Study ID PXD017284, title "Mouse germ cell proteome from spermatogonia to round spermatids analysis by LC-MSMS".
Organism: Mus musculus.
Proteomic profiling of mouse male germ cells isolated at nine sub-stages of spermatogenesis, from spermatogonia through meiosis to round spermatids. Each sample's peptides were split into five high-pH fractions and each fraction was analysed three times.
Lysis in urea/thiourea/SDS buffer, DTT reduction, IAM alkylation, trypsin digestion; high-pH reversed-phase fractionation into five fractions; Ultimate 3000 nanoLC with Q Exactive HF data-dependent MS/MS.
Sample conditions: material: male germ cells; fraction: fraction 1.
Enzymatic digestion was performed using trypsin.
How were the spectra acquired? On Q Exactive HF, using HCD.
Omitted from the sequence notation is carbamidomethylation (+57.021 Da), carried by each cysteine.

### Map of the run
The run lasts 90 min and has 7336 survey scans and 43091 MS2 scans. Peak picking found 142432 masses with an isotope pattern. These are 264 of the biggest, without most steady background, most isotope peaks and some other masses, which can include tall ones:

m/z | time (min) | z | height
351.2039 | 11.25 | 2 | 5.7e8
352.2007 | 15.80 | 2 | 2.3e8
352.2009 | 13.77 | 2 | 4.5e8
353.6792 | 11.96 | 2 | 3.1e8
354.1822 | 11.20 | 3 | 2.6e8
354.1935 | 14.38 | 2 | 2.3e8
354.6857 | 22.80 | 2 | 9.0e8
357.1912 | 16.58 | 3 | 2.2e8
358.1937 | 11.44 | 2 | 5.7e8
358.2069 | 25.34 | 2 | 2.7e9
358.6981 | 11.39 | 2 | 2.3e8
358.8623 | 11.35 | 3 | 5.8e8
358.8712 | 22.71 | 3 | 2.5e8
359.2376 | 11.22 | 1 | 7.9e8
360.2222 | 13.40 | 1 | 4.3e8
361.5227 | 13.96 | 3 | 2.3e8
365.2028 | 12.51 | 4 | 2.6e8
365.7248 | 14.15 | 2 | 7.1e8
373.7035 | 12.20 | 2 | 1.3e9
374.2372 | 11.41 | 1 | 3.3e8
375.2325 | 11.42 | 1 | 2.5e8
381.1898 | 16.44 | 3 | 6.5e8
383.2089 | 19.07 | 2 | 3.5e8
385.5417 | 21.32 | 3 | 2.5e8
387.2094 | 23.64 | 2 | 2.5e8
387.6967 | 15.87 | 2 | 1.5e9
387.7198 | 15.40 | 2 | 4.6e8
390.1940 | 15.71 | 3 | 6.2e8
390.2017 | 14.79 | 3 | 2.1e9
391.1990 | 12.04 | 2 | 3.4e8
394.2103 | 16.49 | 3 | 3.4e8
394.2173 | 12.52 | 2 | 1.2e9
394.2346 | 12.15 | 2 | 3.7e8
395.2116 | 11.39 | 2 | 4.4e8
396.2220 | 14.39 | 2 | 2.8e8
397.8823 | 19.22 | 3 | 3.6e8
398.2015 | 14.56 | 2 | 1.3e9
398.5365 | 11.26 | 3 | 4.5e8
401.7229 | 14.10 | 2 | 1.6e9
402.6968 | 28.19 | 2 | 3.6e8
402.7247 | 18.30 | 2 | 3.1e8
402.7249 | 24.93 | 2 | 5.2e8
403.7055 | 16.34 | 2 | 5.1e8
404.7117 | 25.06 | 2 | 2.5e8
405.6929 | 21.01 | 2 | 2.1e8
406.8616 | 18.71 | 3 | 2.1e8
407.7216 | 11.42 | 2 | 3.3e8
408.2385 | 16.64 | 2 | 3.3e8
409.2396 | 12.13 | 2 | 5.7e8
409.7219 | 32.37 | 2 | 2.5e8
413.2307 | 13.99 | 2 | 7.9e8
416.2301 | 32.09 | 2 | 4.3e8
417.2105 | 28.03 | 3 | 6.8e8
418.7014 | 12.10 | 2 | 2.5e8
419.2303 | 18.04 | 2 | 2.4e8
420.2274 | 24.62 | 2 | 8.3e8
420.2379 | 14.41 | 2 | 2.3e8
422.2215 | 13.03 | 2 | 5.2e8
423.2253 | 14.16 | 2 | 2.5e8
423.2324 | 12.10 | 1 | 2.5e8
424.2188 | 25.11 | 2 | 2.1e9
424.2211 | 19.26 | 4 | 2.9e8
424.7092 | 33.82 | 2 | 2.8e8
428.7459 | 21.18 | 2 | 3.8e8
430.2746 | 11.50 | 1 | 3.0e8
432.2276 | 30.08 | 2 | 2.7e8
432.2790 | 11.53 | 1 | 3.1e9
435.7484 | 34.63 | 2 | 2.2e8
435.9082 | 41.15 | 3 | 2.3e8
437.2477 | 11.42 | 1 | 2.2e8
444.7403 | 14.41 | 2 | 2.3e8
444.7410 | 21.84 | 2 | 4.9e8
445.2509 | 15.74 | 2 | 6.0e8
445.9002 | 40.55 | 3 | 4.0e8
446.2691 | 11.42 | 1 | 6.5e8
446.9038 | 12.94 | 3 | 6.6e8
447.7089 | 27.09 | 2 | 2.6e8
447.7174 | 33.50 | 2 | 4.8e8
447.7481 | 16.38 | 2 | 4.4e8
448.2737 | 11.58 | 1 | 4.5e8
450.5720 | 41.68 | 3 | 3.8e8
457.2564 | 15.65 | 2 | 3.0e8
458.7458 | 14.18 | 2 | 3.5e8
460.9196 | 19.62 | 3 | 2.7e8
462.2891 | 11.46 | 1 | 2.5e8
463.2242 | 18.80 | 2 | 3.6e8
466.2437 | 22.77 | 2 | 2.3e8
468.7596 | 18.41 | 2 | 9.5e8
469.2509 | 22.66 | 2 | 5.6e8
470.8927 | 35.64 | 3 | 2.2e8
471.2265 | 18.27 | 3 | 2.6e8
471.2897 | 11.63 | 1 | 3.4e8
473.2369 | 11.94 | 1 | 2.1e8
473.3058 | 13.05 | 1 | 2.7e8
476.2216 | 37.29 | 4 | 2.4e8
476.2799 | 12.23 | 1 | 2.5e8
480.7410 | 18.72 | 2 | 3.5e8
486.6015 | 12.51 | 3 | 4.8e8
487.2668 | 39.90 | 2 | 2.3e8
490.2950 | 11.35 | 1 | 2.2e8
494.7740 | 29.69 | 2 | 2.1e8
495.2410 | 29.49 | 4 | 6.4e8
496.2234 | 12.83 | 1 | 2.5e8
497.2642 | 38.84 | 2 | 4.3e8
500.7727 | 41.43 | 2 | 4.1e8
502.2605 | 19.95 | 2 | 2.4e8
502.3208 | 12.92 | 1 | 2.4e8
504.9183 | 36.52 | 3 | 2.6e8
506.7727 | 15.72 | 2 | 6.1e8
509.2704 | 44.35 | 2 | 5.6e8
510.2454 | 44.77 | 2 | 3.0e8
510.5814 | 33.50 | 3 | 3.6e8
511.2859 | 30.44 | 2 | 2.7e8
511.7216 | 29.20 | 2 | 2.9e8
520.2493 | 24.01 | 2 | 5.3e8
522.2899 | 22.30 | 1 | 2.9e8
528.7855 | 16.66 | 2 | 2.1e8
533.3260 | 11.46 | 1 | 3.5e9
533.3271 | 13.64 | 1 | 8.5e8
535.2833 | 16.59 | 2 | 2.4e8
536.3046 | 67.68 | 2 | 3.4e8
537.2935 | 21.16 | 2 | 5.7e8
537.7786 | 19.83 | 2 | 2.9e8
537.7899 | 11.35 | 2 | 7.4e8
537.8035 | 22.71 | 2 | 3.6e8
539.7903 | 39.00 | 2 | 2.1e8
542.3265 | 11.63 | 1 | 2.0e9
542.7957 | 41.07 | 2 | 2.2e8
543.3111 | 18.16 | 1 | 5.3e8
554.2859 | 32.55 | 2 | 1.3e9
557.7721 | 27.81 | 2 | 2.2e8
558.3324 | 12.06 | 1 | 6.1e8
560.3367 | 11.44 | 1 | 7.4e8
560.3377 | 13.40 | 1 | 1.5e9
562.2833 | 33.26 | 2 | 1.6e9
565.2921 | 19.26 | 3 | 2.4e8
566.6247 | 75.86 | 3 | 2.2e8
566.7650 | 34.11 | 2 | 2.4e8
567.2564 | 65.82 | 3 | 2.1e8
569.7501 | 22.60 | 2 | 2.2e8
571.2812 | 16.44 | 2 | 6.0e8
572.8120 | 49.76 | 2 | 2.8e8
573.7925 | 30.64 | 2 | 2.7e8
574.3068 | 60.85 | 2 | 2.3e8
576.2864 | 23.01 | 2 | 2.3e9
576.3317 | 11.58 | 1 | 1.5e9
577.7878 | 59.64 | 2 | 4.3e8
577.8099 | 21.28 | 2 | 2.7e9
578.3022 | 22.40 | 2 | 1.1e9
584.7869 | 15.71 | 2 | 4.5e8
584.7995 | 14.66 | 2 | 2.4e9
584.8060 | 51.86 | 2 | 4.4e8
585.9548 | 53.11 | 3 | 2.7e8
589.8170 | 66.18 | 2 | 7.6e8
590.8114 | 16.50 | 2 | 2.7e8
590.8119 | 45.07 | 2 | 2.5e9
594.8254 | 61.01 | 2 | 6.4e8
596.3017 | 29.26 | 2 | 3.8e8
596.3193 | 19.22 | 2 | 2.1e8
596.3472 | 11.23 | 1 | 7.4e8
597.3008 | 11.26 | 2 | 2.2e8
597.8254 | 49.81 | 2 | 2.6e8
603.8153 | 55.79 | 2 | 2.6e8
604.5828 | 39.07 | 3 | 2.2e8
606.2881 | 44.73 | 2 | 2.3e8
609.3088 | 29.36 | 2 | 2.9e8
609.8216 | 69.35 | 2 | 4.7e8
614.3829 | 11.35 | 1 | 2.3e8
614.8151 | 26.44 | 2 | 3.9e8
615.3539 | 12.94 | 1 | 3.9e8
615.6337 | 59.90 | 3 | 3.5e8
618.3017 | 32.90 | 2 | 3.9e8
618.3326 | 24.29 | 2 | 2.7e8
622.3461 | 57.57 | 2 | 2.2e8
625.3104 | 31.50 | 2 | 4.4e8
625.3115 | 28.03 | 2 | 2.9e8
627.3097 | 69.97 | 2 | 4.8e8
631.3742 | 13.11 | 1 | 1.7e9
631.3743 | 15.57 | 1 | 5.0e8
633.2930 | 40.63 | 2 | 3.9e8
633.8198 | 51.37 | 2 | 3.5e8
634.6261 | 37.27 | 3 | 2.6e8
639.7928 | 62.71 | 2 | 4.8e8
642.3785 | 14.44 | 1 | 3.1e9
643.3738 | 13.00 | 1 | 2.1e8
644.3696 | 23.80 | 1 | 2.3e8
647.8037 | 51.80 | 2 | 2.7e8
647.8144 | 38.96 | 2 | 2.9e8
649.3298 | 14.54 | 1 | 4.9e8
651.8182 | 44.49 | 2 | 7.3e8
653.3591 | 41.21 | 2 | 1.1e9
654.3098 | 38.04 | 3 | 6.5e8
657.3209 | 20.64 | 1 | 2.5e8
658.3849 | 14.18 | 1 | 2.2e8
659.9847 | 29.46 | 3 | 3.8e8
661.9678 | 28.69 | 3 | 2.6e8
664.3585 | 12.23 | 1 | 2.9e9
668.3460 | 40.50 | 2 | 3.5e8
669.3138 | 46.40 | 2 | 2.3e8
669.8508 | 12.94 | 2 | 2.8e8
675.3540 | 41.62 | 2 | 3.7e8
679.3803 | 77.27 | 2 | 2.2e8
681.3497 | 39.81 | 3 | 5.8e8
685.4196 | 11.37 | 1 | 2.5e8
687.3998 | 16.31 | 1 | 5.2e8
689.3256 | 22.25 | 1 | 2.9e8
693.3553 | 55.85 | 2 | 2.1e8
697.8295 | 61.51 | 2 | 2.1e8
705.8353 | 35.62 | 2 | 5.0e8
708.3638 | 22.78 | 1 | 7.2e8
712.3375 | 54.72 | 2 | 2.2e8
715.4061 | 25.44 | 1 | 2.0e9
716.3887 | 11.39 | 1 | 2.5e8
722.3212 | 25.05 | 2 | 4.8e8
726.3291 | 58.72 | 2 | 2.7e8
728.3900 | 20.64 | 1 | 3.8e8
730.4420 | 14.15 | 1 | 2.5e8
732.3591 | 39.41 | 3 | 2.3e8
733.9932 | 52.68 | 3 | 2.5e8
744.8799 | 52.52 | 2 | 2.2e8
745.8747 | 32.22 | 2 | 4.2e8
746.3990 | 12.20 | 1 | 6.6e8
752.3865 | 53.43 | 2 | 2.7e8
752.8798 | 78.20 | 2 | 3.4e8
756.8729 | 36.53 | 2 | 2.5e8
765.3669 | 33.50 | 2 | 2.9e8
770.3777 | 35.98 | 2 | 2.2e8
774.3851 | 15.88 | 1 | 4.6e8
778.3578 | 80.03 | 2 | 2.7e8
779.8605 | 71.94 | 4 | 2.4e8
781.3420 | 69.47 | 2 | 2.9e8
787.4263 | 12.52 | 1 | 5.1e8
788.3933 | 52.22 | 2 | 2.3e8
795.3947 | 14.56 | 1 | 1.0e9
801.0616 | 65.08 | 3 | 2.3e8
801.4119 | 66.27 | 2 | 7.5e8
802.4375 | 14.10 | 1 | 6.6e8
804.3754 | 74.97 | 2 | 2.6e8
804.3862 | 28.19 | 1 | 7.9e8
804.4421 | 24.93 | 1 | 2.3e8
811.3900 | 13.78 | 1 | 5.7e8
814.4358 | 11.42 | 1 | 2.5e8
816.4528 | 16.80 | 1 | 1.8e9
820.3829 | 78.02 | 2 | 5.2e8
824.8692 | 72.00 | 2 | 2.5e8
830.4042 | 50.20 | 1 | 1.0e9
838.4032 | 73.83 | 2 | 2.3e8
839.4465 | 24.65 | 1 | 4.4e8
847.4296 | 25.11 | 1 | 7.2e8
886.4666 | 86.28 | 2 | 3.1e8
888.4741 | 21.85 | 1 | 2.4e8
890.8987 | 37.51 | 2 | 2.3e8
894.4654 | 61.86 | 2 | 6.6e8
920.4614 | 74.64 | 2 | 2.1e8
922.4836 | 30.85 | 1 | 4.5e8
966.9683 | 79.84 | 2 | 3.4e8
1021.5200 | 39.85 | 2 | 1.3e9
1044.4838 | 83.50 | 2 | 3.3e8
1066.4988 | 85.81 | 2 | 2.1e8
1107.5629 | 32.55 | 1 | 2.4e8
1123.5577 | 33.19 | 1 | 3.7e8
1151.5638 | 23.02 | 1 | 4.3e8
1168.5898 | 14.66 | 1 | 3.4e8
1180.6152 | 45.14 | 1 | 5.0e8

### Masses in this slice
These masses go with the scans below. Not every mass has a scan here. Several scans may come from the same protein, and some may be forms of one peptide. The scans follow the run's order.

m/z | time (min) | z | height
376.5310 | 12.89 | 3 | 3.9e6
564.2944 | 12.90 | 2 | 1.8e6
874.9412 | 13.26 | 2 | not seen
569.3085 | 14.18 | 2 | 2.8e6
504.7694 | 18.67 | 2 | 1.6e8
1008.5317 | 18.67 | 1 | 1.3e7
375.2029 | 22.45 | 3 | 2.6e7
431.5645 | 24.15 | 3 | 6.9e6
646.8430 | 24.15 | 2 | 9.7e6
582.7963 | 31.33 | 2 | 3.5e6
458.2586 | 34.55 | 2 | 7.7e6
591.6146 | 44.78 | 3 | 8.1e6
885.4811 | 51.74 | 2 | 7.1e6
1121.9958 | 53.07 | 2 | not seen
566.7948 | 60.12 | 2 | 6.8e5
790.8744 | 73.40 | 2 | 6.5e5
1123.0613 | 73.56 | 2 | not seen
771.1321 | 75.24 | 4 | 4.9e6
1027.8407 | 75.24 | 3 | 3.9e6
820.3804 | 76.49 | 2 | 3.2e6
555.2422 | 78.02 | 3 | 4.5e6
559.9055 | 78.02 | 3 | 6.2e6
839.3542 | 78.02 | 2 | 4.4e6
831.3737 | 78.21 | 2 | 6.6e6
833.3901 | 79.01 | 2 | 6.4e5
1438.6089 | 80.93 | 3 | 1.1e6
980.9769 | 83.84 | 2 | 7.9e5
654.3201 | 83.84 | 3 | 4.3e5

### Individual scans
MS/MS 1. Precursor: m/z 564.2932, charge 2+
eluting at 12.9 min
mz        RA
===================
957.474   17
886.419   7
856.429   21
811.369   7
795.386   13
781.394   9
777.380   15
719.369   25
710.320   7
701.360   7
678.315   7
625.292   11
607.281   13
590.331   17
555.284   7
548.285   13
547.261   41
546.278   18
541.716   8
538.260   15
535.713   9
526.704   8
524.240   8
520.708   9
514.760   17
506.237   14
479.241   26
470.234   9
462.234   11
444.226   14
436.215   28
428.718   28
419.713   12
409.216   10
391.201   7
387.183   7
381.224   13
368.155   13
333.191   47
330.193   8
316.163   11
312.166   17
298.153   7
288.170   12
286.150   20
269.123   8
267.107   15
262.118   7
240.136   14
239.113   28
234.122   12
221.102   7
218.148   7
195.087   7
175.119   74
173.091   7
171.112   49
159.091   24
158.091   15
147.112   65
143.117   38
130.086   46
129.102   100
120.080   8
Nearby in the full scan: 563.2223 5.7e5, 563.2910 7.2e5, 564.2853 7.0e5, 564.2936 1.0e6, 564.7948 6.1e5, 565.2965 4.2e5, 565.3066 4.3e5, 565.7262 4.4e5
Likeliest peptide: VATHEKEWK [near certain]
Peak assignments: 129.102 y1-H2O | 130.086 y1-NH3 | 143.117 a2 | 147.112 y1 | 159.091 immonium W | 171.112 b2 | 173.091 internal-AT | 221.102 internal-TH-H2O | 239.113 internal-TH | 267.107 internal-HE | 316.163 y2-NH3 | 333.191 y2 | 368.155 internal-THE | 381.224 a4 | 387.183 internal-EKE | 409.216 b4 | 419.713 y6-H2O++ | 428.718 y6++ | 444.226 y3-H2O | 462.234 y3 | 470.234 y7-H2O++ | 479.241 y7++ | 514.760 y8++ | 538.260 b5 | 555.284 precursor-H2O++ | 590.331 y4 | 701.360 y5-H2O | 719.369 y5 | 777.380 b7-H2O | 856.429 y6 | 957.474 y7

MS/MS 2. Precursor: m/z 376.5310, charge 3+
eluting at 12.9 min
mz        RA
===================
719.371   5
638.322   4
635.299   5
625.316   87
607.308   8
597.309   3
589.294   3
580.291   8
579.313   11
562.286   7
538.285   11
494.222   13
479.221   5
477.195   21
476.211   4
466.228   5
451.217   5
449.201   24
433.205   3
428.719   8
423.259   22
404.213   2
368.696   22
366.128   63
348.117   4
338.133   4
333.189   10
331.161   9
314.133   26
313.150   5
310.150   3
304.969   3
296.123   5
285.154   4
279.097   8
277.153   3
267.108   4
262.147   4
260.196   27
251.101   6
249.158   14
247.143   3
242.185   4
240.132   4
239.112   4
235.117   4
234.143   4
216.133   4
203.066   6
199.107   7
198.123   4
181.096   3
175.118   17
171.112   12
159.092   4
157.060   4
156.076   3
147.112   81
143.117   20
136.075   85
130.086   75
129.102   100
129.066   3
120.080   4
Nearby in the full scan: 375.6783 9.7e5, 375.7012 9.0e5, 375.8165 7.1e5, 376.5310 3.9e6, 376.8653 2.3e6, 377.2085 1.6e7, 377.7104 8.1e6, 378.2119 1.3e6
The same neutral mass as scan 1, at another charge and at about the same time. Shared peaks include scan 1's b2, y1, y2, y5 and y6++.
Likeliest peptide: VATHEKEWK [near certain]
Peak assignments: 129.102 y1-H2O | 130.086 y1-NH3 | 143.117 a2 | 147.112 y1 | 159.092 immonium W | 171.112 b2 | 310.150 internal-ATH | 333.189 y2 | 428.719 y6++ | 719.371 y5

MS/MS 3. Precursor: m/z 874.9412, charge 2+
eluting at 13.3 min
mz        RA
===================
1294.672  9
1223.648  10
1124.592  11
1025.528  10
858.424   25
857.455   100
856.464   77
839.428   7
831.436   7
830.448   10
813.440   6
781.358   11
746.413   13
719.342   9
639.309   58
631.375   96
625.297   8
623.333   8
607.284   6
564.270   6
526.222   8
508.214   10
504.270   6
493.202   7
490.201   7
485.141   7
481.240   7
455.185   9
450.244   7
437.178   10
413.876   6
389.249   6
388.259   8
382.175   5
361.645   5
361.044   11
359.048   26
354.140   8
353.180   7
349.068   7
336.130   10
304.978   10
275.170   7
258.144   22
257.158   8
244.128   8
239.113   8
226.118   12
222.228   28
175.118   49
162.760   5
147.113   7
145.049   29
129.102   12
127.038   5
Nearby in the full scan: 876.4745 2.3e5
Likeliest peptide: ESHTAVVYTEKDNKK [very likely]
Peak assignments: 129.102 y1-H2O | 147.113 y1 | 336.130 b3-H2O | 354.140 b3 | 389.249 y3 | 437.178 b4-H2O | 455.185 b4 | 504.270 y4 | 508.214 b5-H2O | 526.222 b5 | 607.284 b6-H2O | 625.297 b6 | 1025.528 y8 | 1124.592 y9 | 1223.648 y10

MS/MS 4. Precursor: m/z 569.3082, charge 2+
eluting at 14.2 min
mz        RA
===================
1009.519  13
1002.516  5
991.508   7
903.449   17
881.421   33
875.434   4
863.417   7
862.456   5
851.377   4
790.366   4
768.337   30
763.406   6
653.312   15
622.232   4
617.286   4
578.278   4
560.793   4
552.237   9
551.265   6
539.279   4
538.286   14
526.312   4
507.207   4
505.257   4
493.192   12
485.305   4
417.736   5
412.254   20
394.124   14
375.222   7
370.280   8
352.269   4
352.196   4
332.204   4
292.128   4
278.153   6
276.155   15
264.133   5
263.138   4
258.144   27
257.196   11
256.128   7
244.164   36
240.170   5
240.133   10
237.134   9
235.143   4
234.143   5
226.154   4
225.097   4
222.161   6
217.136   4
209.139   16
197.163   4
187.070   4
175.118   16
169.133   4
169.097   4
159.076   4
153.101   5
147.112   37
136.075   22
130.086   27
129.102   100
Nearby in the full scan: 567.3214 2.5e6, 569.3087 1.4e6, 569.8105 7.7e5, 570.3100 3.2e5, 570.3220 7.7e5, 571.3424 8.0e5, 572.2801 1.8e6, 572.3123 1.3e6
Likeliest peptide: KKIN(+0.98)DYVEK [near certain]
Peak assignments: 129.102 y1-H2O | 130.086 y1-NH3 | 136.075 immonium Y | 147.112 y1 | 235.143 internal-YV-CO | 240.170 b2-NH3 | 257.196 b2 | 258.144 y2-H2O | 263.138 internal-YV | 276.155 y2 | 352.269 b3-H2O | 370.280 b3 | 375.222 y3 | 394.124 internal-N(+0.98)DY | 485.305 b4 | 493.192 internal-N(+0.98)DYV | 505.257 y8++ | 507.207 internal-IN(+0.98)DY | 538.286 y4 | 560.793 precursor-NH3++ | 653.312 y5 | 763.406 b6 | 768.337 y6 | 862.456 b7 | 863.417 y7-H2O | 881.421 y7 | 991.508 b8 | 1009.519 y8

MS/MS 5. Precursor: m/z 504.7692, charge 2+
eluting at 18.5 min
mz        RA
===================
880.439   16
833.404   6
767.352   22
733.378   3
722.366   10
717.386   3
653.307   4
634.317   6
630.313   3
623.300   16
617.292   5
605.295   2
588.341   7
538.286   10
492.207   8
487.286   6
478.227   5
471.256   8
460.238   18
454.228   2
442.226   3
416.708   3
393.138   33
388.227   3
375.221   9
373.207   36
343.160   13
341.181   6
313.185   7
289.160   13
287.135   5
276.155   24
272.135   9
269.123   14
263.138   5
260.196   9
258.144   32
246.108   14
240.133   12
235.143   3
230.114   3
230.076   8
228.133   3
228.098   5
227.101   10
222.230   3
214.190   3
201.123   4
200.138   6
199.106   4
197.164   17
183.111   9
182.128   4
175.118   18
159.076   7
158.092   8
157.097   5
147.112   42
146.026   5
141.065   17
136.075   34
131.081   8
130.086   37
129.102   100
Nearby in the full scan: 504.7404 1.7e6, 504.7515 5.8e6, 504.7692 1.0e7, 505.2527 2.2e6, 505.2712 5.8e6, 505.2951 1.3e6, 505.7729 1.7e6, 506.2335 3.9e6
Relative to scan 4, the neutral mass is about 129.08 Da lighter. Shared peaks include that scan's y1, y2, y3, y4 and y5. Moved by the same mass: scan 4's b6 to 634.317 (b5 here), b7 to 733.378 (b6 here), y8 to 880.439 (y7 here).
Likeliest peptide: KINDYVEK [near certain]
Peak assignments: 129.102 y1-H2O | 130.086 y1-NH3 | 136.075 immonium Y | 147.112 y1 | 214.190 a2 | 258.144 y2-H2O | 276.155 y2 | 343.160 internal-IND | 375.221 y3 | 393.138 internal-NDY | 454.228 b4-NH3 | 471.256 b4 | 492.207 internal-NDYV | 538.286 y4 | 617.292 b5-NH3 | 634.317 b5 | 653.307 y5 | 733.378 b6 | 767.352 y6 | 880.439 y7
Probably co-isolated: GTQVYSPEK, charge 2, m/z 504.75; its peaks: 159.076 b2 | 287.135 b3 | 373.207 y3 | 460.238 y4 | 623.300 y5 | 722.366 y6

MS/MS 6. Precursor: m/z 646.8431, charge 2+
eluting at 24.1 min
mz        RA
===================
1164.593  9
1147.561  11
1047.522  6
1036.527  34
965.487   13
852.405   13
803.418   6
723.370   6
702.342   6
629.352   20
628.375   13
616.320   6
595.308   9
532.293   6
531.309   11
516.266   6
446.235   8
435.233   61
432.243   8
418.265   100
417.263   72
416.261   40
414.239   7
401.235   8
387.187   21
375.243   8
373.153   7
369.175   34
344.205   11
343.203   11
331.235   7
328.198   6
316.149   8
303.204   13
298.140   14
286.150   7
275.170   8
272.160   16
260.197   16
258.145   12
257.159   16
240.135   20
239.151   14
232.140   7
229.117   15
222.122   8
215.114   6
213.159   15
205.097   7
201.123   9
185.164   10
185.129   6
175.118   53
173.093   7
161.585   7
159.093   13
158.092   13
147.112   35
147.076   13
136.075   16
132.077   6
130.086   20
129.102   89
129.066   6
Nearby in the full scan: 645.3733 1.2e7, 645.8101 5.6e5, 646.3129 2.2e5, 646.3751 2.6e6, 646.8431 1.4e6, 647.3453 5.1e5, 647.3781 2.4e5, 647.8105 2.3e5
Likeliest peptide: KQALEQYEGVK [near certain]
Peak assignments: 129.102 y1-H2O | 130.086 y1-NH3 | 136.075 immonium Y | 147.112 y1 | 239.151 b2-H2O | 240.135 b2-NH3 | 257.159 b2 | 303.204 y3 | 328.198 b3 | 414.239 y4-H2O | 432.243 y4 | 595.308 y5 | 723.370 y6 | 852.405 y7 | 965.487 y8 | 1036.527 y9 | 1047.522 b9 | 1147.561 y10-NH3 | 1164.593 y10

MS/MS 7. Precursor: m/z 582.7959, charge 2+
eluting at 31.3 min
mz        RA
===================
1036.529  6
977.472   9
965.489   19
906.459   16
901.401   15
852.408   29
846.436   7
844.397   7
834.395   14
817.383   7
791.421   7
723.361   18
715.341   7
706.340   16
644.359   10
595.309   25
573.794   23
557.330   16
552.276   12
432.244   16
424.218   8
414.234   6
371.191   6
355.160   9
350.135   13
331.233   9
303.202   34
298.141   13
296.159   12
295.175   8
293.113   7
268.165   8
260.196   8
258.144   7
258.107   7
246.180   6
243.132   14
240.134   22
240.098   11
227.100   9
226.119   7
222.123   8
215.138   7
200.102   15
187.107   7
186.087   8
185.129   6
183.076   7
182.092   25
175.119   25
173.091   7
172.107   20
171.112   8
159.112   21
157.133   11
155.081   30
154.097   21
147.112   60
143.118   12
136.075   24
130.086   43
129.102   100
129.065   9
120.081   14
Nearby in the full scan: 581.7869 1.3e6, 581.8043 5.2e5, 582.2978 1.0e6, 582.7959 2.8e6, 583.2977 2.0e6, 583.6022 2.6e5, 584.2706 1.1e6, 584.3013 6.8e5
Relative to scan 6, this peptide measures about 128.09 Da lighter. Shared peaks include scan 6's y1, y3, y4, y5, y6, y7, y8 and y9. Moved by the same mass: that scan's b3 to 200.102 (b2 here).
Likeliest peptide: QALEQYEGVK [near certain]
Peak assignments: 129.102 y1-H2O | 130.086 y1-NH3 | 136.075 immonium Y | 147.112 y1 | 157.133 internal-AL-CO | 172.107 a2 | 182.092 b2-H2O | 183.076 b2-NH3 | 185.129 internal-AL | 200.102 b2 | 215.138 internal-LE-CO | 240.098 internal-EQ-H2O | 243.132 internal-LE | 246.180 y2 | 258.107 internal-EQ | 293.113 internal-YE | 295.175 b3-H2O | 296.159 b3-NH3 | 303.202 y3 | 350.135 internal-YEG | 371.191 internal-LEQ | 414.234 y4-H2O | 424.218 b4-H2O | 432.244 y4 | 552.276 b5-H2O | 573.794 precursor-H2O++ | 595.309 y5 | 706.340 y6-NH3 | 715.341 b6-H2O | 723.361 y6 | 834.395 y7-H2O | 852.408 y7 | 901.401 b8-H2O | 965.489 y8 | 1036.529 y9

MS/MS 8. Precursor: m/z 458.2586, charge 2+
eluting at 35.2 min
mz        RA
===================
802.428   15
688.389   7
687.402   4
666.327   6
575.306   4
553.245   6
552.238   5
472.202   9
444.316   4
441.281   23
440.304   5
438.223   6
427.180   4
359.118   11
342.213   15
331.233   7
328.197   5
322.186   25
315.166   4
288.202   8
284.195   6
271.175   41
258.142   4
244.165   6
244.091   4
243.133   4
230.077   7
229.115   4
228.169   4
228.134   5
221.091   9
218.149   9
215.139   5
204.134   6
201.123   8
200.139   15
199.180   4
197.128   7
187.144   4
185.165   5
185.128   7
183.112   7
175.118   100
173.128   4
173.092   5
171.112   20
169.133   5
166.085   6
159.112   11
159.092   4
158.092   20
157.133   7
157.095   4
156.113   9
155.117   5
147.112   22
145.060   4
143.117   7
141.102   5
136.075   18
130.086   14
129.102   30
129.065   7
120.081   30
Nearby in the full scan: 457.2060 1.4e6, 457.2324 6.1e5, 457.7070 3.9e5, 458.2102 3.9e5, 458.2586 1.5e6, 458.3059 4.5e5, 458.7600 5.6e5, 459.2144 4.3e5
Likeliest peptide: LNN(+0.98)ELLAK [likely] / LN(+0.98)NELLAK [long shot]
Too few site-determining ions to place the modification firmly.
Peak assignments (best match): 129.102 y1-H2O | 130.086 y1-NH3 | 147.112 y1 | 200.139 a2 | 201.123 y2-NH3 | 218.149 y2 | 228.134 b2 | 315.166 a3 | 331.233 y3 | 444.316 y4 | 472.202 b4 | 688.389 y6 | 802.428 y7

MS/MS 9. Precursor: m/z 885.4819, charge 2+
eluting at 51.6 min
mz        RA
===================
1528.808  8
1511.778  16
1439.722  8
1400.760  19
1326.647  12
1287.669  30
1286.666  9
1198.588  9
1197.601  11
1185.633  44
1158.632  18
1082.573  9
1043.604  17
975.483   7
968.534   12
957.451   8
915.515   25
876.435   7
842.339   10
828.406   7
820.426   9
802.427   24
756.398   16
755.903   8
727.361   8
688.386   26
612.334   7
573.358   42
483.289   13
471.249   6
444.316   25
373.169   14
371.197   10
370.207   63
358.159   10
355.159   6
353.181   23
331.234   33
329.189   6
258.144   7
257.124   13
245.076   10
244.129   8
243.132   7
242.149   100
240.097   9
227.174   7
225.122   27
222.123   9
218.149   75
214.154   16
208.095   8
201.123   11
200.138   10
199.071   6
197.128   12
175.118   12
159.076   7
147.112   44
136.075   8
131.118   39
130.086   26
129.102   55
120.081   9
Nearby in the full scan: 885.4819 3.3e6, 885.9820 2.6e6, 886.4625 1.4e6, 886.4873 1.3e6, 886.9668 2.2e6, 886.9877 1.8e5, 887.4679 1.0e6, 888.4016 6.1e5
Likeliest peptide: LQQLEDKLNN(+0.98)ELLAK [near certain]
Peak assignments: 129.102 y1-H2O | 130.086 y1-NH3 | 147.112 y1 | 200.138 y2-H2O | 201.123 y2-NH3 | 214.154 a2 | 218.149 y2 | 225.122 b2-NH3 | 227.174 internal-LL | 242.149 b2 | 243.132 internal-LE | 244.129 internal-DK | 245.076 internal-ED | 257.124 internal-QQ | 331.234 y3 | 353.181 b3-NH3 | 355.159 internal-EDK-H2O | 358.159 internal-LED | 370.207 b3 | 373.169 internal-EDK | 444.316 y4 | 483.289 b4 | 573.358 y5 | 612.334 b5 | 688.386 y6 | 727.361 b6 | 755.903 y13-H2O++ | 756.398 y13-NH3++ | 802.427 y7 | 820.426 y14-NH3++ | 915.515 y8 | 968.534 b8 | 1043.604 y9 | 1082.573 b9 | 1158.632 y10 | 1197.601 b10 | 1287.669 y11 | 1326.647 b11 | 1400.760 y12 | 1439.722 b12 | 1511.778 y13-NH3 | 1528.808 y13

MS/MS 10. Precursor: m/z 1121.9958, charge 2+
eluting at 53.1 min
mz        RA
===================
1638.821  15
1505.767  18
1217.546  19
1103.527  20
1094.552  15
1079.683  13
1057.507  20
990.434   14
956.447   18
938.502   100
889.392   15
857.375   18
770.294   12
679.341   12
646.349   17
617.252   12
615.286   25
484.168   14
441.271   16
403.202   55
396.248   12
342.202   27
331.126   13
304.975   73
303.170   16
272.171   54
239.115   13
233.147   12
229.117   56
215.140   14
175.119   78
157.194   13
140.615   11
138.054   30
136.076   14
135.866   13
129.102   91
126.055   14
Likeliest peptide: QDSSTGSYSINFVQNPN(+0.98)NNR [likely] / QDSSTGSYSINFVQNPNNN(+0.98)R [long shot]
Too few site-determining ions to place the modification firmly.
Peak assignments (best match): 136.076 immonium Y | 175.119 y1 | 331.126 b3 | 403.202 y3 | 615.286 y5 | 857.375 y7 | 956.447 y8 | 1103.527 y9 | 1217.546 y10

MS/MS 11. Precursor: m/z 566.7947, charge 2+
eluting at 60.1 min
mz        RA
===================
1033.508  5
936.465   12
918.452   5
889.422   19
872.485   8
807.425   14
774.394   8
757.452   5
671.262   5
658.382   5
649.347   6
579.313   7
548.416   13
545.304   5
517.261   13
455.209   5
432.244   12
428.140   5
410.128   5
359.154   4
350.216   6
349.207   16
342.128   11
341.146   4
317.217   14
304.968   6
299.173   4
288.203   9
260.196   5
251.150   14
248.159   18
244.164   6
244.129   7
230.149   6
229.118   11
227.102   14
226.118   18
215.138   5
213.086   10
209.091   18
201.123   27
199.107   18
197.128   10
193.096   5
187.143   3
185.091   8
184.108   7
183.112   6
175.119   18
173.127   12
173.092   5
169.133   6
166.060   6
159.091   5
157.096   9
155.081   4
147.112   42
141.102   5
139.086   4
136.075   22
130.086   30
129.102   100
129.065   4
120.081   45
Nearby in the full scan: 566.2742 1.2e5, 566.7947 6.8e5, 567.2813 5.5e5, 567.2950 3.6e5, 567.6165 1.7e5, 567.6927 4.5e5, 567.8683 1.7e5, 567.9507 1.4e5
Likeliest peptide: VPEDLFN(+0.98)GLK [near certain]
Peak assignments: 120.081 immonium F | 129.102 y1-H2O | 130.086 y1-NH3 | 147.112 y1 | 169.133 a2 | 197.128 b2 | 260.196 y2 | 317.217 y3 | 342.128 internal-PED | 432.244 y4 | 455.209 internal-PEDL | 517.261 y9++ | 579.313 y5 | 807.425 y7 | 918.452 y8-H2O | 936.465 y8 | 1033.508 y9

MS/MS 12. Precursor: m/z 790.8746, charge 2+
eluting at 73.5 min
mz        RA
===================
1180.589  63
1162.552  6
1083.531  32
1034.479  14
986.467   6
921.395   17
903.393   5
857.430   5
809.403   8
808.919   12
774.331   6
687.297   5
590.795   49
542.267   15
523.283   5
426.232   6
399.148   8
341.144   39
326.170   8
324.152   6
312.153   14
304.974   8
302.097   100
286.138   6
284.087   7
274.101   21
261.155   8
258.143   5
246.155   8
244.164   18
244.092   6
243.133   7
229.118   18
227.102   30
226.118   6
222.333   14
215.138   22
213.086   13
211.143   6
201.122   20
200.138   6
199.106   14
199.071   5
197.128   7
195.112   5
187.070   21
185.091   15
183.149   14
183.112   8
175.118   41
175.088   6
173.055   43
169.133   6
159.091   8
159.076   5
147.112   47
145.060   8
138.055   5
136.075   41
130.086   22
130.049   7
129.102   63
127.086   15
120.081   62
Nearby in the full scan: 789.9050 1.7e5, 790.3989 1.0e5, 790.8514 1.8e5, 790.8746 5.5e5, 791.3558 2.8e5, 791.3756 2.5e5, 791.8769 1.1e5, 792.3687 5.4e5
Likeliest peptide: DGEVPPEEFSSFIK [near certain]
Peak assignments: 120.081 immonium F | 129.102 y1-H2O | 130.086 y1-NH3 | 145.060 a2 | 147.112 y1 | 159.076 internal-GE-CO | 169.133 internal-VP-CO | 173.055 b2 | 187.070 internal-GE | 195.112 internal-PP | 197.128 internal-VP | 199.106 internal-PE-CO | 201.122 internal-EV-CO | 227.102 internal-PE | 229.118 internal-EV | 274.101 a3 | 284.087 b3-H2O | 286.138 internal-GEV | 302.097 b3 | 324.152 internal-PPE | 326.170 internal-EVP | 542.267 y9++ | 590.795 y10++ | 687.297 internal-PPEEFS | 857.430 y7 | 986.467 y8 | 1083.531 y9 | 1180.589 y10

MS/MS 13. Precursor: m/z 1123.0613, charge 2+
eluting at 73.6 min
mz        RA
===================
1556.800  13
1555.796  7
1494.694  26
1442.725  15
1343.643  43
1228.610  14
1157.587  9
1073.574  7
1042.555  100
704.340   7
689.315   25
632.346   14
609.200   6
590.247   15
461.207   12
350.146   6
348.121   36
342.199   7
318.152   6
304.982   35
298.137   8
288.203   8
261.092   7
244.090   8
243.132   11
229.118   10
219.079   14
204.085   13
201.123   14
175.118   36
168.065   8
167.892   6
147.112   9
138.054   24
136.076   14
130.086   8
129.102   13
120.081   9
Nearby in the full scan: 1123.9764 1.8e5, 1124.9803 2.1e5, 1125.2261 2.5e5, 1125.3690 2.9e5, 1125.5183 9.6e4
Likeliest peptide: SMEIEVLVDADPVVDNSQKR with an M+1 precursor [near certain]
Peak assignments: 175.118 y1 | 201.123 internal-EV-CO | 219.079 b2 | 229.118 internal-EV | 243.132 internal-EI | 261.092 internal-ME | 342.199 internal-IEV | 348.121 b3 | 461.207 b4 | 590.247 b5 | 632.346 y5 | 689.315 b6 | 1042.555 y9 | 1157.587 y10 | 1228.610 y11 | 1343.643 y12 | 1442.725 y13 | 1555.796 y14 | 1556.800 y14 iso1

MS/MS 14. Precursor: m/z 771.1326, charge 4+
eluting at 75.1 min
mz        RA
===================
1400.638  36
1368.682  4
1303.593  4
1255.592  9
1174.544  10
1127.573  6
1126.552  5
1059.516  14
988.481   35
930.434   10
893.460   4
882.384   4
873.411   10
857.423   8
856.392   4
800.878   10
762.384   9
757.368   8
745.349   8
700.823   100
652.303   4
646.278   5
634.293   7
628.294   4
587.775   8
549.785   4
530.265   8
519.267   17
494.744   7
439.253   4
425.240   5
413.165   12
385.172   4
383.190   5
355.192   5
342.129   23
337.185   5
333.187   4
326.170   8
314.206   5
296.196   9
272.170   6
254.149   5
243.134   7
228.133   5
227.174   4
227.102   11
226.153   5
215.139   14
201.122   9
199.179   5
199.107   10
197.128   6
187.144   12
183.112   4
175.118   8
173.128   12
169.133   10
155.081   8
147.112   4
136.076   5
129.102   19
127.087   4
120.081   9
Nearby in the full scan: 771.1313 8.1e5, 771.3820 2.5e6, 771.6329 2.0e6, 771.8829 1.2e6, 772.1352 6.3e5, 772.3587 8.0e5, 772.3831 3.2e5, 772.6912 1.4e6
Likeliest peptide: MKEEQVQGPVELLSIPEDAPEKDWASR [near certain]
Peak assignments: 127.087 internal-GP-CO | 155.081 internal-GP | 169.133 internal-PV-CO | 173.128 internal-LS-CO | 175.118 y1 | 183.112 internal-LS-H2O | 197.128 internal-PV | 199.107 internal-PE-CO | 199.179 internal-LL-CO | 201.122 internal-LS | 215.139 internal-EL-CO | 227.102 internal-PE | 227.174 internal-LL | 228.133 internal-QV | 243.134 internal-EL | 254.149 internal-GPV | 296.196 internal-LLS-H2O | 314.206 internal-LLS | 326.170 internal-PVE | 333.187 y3 | 342.129 internal-PED | 383.190 internal-GPVE | 413.165 internal-PEDA | 439.253 internal-PVEL | 494.744 y8++ | 519.267 y4 | 530.265 y9++ | 587.775 y10++ | 628.294 b11++ | 634.293 y5 | 646.278 b5 | 652.303 y11++ | 700.823 y12++ | 745.349 b6 | 757.368 y13++ | 762.384 y6 | 800.878 y14++ | 856.392 b7-NH3 | 857.423 y15++ | 873.411 b7 | 930.434 b8 | 988.481 y8 | 1059.516 y9 | 1126.552 b10 | 1174.544 y10 | 1255.592 b11 | 1303.593 y11 | 1368.682 b12 | 1400.638 y12

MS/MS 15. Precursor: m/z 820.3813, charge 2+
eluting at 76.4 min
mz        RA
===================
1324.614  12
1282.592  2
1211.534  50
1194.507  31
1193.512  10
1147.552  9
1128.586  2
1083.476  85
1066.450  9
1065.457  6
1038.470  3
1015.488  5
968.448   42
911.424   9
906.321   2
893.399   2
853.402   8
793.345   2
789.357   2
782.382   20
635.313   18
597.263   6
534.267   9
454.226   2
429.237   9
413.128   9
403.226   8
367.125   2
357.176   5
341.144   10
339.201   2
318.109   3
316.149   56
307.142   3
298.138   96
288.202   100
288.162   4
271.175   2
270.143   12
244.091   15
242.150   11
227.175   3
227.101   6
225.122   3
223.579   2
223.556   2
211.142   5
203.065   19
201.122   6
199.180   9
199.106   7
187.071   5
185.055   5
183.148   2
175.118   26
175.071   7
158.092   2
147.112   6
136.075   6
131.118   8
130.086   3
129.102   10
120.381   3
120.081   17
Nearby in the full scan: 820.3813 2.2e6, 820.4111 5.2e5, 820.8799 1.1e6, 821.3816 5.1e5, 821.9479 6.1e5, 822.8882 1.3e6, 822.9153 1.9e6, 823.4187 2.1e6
Likeliest peptide: DSLLQDGEFTMDLR [near certain]
Peak assignments: 120.081 immonium F | 158.092 y1-NH3 | 175.071 a2 | 175.118 y1 | 185.055 b2-H2O | 187.071 internal-GE | 199.180 internal-LL-CO | 201.122 internal-SL | 203.065 b2 | 227.175 internal-LL | 242.150 internal-LQ | 244.091 internal-QD | 271.175 y2-NH3 | 288.202 y2 | 298.138 b3-H2O | 316.149 b3 | 357.176 internal-LQD | 403.226 y3 | 429.237 b4 | 534.267 y4 | 597.263 y10-H2O++ | 635.313 y5 | 782.382 y6 | 911.424 y7 | 968.448 y8 | 1065.457 y9-H2O | 1066.450 y9-NH3 | 1083.476 y9 | 1193.512 y10-H2O | 1194.507 y10-NH3 | 1211.534 y10 | 1324.614 y11

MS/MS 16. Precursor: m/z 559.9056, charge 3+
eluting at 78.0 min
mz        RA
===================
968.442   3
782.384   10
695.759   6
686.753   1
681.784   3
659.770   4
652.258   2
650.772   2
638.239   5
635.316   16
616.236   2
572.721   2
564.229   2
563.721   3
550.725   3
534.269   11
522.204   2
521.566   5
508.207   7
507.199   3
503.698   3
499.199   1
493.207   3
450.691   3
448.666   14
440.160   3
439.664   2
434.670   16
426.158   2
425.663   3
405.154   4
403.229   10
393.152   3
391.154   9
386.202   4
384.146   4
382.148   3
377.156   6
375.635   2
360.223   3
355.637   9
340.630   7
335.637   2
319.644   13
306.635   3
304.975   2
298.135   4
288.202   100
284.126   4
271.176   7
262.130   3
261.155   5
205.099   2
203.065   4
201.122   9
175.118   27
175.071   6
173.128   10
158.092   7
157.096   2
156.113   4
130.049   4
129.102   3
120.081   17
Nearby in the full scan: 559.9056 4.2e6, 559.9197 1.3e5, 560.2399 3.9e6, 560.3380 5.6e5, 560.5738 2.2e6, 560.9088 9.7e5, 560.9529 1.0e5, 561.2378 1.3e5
Relative to scan 15, the neutral mass is about 37.95 Da heavier. Shared peaks include scan 15's b2, y1, y2, y3, y4, y5, y6 and y8.
Likeliest peptide: DSLLQDGEFTMDLR with a calcium ion in place of two protons (+37.947 Da) (unlocalised) [very likely]
Peak assignments: 120.081 immonium F | 158.092 y1-NH3 | 173.128 internal-SL-CO | 175.071 a2 | 175.118 y1 | 201.122 internal-SL | 203.065 b2 | 271.176 y2-NH3 | 288.202 y2 | 298.135 b3-H2O | 386.202 y3-NH3 | 403.229 y3 | 508.207 internal-LLQD(+37.95) | 521.566 y13+++ | 534.269 y4 | 616.236 y10-H2O++ | 635.316 y5 | 681.784 y11++ | 782.384 y6 | 968.442 y8

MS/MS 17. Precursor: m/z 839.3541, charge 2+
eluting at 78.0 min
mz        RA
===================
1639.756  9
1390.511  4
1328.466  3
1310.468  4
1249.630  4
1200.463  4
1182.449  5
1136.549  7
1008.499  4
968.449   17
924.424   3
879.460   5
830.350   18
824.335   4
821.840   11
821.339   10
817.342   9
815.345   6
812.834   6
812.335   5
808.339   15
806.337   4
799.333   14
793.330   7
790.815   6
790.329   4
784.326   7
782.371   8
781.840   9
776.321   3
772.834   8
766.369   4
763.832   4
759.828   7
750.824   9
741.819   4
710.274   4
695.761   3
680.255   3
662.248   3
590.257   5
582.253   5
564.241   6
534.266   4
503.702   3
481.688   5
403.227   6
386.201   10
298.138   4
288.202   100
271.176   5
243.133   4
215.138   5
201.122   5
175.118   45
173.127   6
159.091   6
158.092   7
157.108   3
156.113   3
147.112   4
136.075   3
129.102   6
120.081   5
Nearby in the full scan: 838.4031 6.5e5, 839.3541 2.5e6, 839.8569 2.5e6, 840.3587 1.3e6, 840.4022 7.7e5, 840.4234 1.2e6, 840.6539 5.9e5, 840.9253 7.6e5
Likeliest peptide: DSLLQDGEFTMDLR with a calcium ion in place of two protons (+37.947 Da) (unlocalised) [toss-up]
Peak assignments: 120.081 immonium F | 157.108 y1-H2O | 158.092 y1-NH3 | 173.127 internal-SL-CO | 175.118 y1 | 201.122 internal-SL | 271.176 y2-NH3 | 288.202 y2 | 386.201 y3-NH3 | 403.227 y3 | 534.266 y4 | 710.274 b6 | 782.371 y6 | 830.350 precursor-H2O++ | 968.449 y8 | 1390.511 b12

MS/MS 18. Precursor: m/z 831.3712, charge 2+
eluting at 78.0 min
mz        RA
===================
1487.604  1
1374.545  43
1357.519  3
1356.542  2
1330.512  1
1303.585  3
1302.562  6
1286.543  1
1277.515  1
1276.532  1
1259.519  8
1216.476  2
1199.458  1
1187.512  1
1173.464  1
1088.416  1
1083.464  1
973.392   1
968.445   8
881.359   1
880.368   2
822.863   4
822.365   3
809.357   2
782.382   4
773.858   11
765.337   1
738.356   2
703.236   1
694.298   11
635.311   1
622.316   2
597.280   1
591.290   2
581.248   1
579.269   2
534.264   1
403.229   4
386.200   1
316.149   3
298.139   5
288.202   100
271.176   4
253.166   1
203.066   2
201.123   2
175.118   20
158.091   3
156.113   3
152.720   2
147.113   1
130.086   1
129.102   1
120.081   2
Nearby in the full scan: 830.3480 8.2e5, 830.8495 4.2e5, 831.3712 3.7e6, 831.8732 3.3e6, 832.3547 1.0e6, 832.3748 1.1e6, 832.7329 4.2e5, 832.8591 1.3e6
Likeliest peptide: not identified

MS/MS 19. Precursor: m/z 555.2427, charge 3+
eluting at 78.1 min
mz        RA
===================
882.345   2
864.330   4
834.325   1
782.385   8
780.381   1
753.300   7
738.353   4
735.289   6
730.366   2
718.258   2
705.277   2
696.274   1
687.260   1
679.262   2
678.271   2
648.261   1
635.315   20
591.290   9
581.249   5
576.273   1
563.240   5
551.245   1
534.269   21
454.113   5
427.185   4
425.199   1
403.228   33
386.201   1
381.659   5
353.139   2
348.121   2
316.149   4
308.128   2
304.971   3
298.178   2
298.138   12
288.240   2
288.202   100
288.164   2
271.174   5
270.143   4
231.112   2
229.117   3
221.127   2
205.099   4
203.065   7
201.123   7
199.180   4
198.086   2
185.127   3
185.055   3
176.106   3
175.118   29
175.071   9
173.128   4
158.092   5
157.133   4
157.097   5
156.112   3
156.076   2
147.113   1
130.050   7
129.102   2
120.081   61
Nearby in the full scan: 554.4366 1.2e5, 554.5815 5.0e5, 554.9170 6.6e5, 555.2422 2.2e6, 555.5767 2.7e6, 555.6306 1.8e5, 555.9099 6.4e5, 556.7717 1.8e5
Likeliest peptide: unidentified

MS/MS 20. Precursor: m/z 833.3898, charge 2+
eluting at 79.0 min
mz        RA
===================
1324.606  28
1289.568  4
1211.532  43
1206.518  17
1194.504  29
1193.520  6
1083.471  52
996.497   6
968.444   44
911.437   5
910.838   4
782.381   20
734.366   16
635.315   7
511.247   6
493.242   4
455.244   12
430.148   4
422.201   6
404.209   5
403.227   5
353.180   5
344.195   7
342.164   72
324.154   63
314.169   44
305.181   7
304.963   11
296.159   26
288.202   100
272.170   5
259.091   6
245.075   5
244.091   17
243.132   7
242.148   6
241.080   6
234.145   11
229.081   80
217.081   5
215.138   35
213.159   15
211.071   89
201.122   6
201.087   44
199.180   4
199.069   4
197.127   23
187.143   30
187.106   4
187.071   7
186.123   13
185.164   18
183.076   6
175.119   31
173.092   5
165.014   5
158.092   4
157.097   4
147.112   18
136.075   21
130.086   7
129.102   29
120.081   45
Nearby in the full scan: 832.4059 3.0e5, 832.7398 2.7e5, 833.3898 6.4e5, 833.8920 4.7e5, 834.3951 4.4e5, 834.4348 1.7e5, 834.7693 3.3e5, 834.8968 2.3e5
Compared with scan 15, this peptide measures about 26.02 Da heavier. Shared peaks include that scan's y2, y3, y5, y6, y8, y9, y10 and y11. Shifted by that mass: scan 15's b2 to 229.081, b3 to 342.164, b4 to 455.244.
Likeliest peptide: (+26.02)-DSLLQDGEFTMDLR [very likely]
Peak assignments: 120.081 immonium F | 158.092 y1-NH3 | 175.119 y1 | 187.071 internal-GE | 201.087 a2 | 201.122 internal-SL | 211.071 b2-H2O | 229.081 b2 | 242.148 internal-LQ | 244.091 internal-QD | 288.202 y2 | 314.169 a3 | 324.154 b3-H2O | 342.164 b3 | 403.227 y3 | 455.244 b4 | 635.315 y5 | 782.381 y6 | 968.444 y8 | 1083.471 y9 | 1193.520 y10-H2O | 1194.504 y10-NH3 | 1211.532 y10 | 1324.606 y11

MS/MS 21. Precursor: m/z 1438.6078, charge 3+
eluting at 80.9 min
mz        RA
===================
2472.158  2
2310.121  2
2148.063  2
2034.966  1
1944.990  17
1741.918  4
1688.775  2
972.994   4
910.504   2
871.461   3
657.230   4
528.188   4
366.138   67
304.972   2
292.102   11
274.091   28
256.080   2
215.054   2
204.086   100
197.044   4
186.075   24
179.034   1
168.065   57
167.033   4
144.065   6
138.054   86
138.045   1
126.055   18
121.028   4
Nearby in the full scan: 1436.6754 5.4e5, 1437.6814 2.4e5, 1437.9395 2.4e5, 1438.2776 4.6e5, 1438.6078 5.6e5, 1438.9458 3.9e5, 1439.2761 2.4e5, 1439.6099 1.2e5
Likeliest peptide: no confident match

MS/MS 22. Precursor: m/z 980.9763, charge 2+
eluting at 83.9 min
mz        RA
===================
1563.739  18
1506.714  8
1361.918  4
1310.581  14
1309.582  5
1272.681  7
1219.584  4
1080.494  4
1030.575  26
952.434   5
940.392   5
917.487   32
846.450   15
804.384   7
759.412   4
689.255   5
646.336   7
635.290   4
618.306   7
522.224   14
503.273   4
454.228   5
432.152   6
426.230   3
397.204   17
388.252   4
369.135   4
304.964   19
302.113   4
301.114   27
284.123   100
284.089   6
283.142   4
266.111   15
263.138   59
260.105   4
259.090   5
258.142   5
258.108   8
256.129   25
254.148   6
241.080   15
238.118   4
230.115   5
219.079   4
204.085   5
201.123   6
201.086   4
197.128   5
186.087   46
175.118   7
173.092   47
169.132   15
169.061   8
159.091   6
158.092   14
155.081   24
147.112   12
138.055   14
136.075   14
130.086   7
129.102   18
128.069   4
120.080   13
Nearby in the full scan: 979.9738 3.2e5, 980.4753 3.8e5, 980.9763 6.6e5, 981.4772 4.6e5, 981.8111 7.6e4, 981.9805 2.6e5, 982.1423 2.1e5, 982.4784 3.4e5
Likeliest peptide: NADMQEELIASLEEQLK [near certain]
Peak assignments: 129.102 y1-H2O | 130.086 y1-NH3 | 147.112 y1 | 158.092 a2 | 169.061 b2-NH3 | 186.087 b2 | 284.089 b3-NH3 | 301.114 b3 | 388.252 y3 | 432.152 b4 | 646.336 y5 | 689.255 b6 | 759.412 y6 | 846.450 y7 | 917.487 y8 | 1030.575 y9 | 1272.681 y11

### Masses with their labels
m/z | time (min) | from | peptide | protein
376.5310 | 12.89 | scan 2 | VATHEKEWK | Hcfc1
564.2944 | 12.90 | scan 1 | VATHEKEWK | Hcfc1
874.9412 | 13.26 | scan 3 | ESHTAVVYTEKDNKK | Hcfc1
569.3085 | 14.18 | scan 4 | KKIN(+0.98)DYVEK | SERPINA1 of Bos taurus, a contaminant
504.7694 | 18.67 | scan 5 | KINDYVEK | SERPINA1 of Bos taurus, a contaminant
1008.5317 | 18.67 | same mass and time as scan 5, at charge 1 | KINDYVEK | SERPINA1 of Bos taurus, a contaminant
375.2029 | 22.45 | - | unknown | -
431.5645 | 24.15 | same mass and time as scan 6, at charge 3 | KQALEQYEGVK | Swap70
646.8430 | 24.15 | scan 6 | KQALEQYEGVK | Swap70
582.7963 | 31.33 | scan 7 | QALEQYEGVK | Swap70
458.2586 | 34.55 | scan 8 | LNN(+0.98)ELLAK (site uncertain) | SERPINA1 of Bos taurus, a contaminant
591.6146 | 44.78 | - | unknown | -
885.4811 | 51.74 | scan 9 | LQQLEDKLNN(+0.98)ELLAK | SERPINA1 of Bos taurus, a contaminant
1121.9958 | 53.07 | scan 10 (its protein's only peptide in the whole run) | QDSSTGSYSINFVQNPN(+0.98)NNR (site uncertain) | Ttc1 (rests on one peptide)
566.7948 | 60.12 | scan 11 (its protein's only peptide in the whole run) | VPEDLFN(+0.98)GLK | Ttc1 (rests on one peptide)
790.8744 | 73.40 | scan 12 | DGEVPPEEFSSFIK | Fkbp10
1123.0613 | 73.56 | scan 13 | SMEIEVLVDADPVVDNSQKR with an M+1 precursor | Acot7
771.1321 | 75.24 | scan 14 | MKEEQVQGPVELLSIPEDAPEKDWASR | Esf1
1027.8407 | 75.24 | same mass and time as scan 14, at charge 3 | MKEEQVQGPVELLSIPEDAPEKDWASR | Esf1
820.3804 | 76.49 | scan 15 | DSLLQDGEFTMDLR | Pfn1
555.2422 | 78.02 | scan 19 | unknown | -
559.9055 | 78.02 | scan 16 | DSLLQDGEFTMDLR with a calcium ion in place of two protons (+37.947 Da) (unlocalised) | Pfn1
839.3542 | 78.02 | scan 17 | DSLLQDGEFTMDLR, carrying a calcium ion in place of two protons (+37.947 Da) at an undetermined site (only a guess) | Pfn1, if the peptide is right
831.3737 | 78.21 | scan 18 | unknown | -
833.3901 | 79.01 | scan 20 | (+26.02)-DSLLQDGEFTMDLR | Pfn1
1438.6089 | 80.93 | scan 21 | unknown | -
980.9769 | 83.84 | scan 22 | NADMQEELIASLEEQLK | Pogz
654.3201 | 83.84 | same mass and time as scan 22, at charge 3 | NADMQEELIASLEEQLK | Pogz

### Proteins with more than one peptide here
- Scans 1, 2 and 3: 2 peptides of Host cell factor 1 (Hcfc1, Q61191). These scans cover residues 201-215 and 283-291 of its 2045 residues.
- Scans 4, 5, 8 and 9: 4 peptides of Alpha-1-antiproteinase (SERPINA1, P34955, Bos taurus), a common contaminant. These scans cover residues 177-185 and 282-296 of its 416 residues.
- Scans 6 and 7: 2 peptides of Switch-associated protein 70 (Swap70, Q6A028). These scans cover residues 511-521 of its 585 residues.
- Scans 10 and 11: 2 peptides of Tetratricopeptide repeat protein 1 (Ttc1, Q91Z38). These scans cover residues 10-19 and 273-292 of its 292 residues.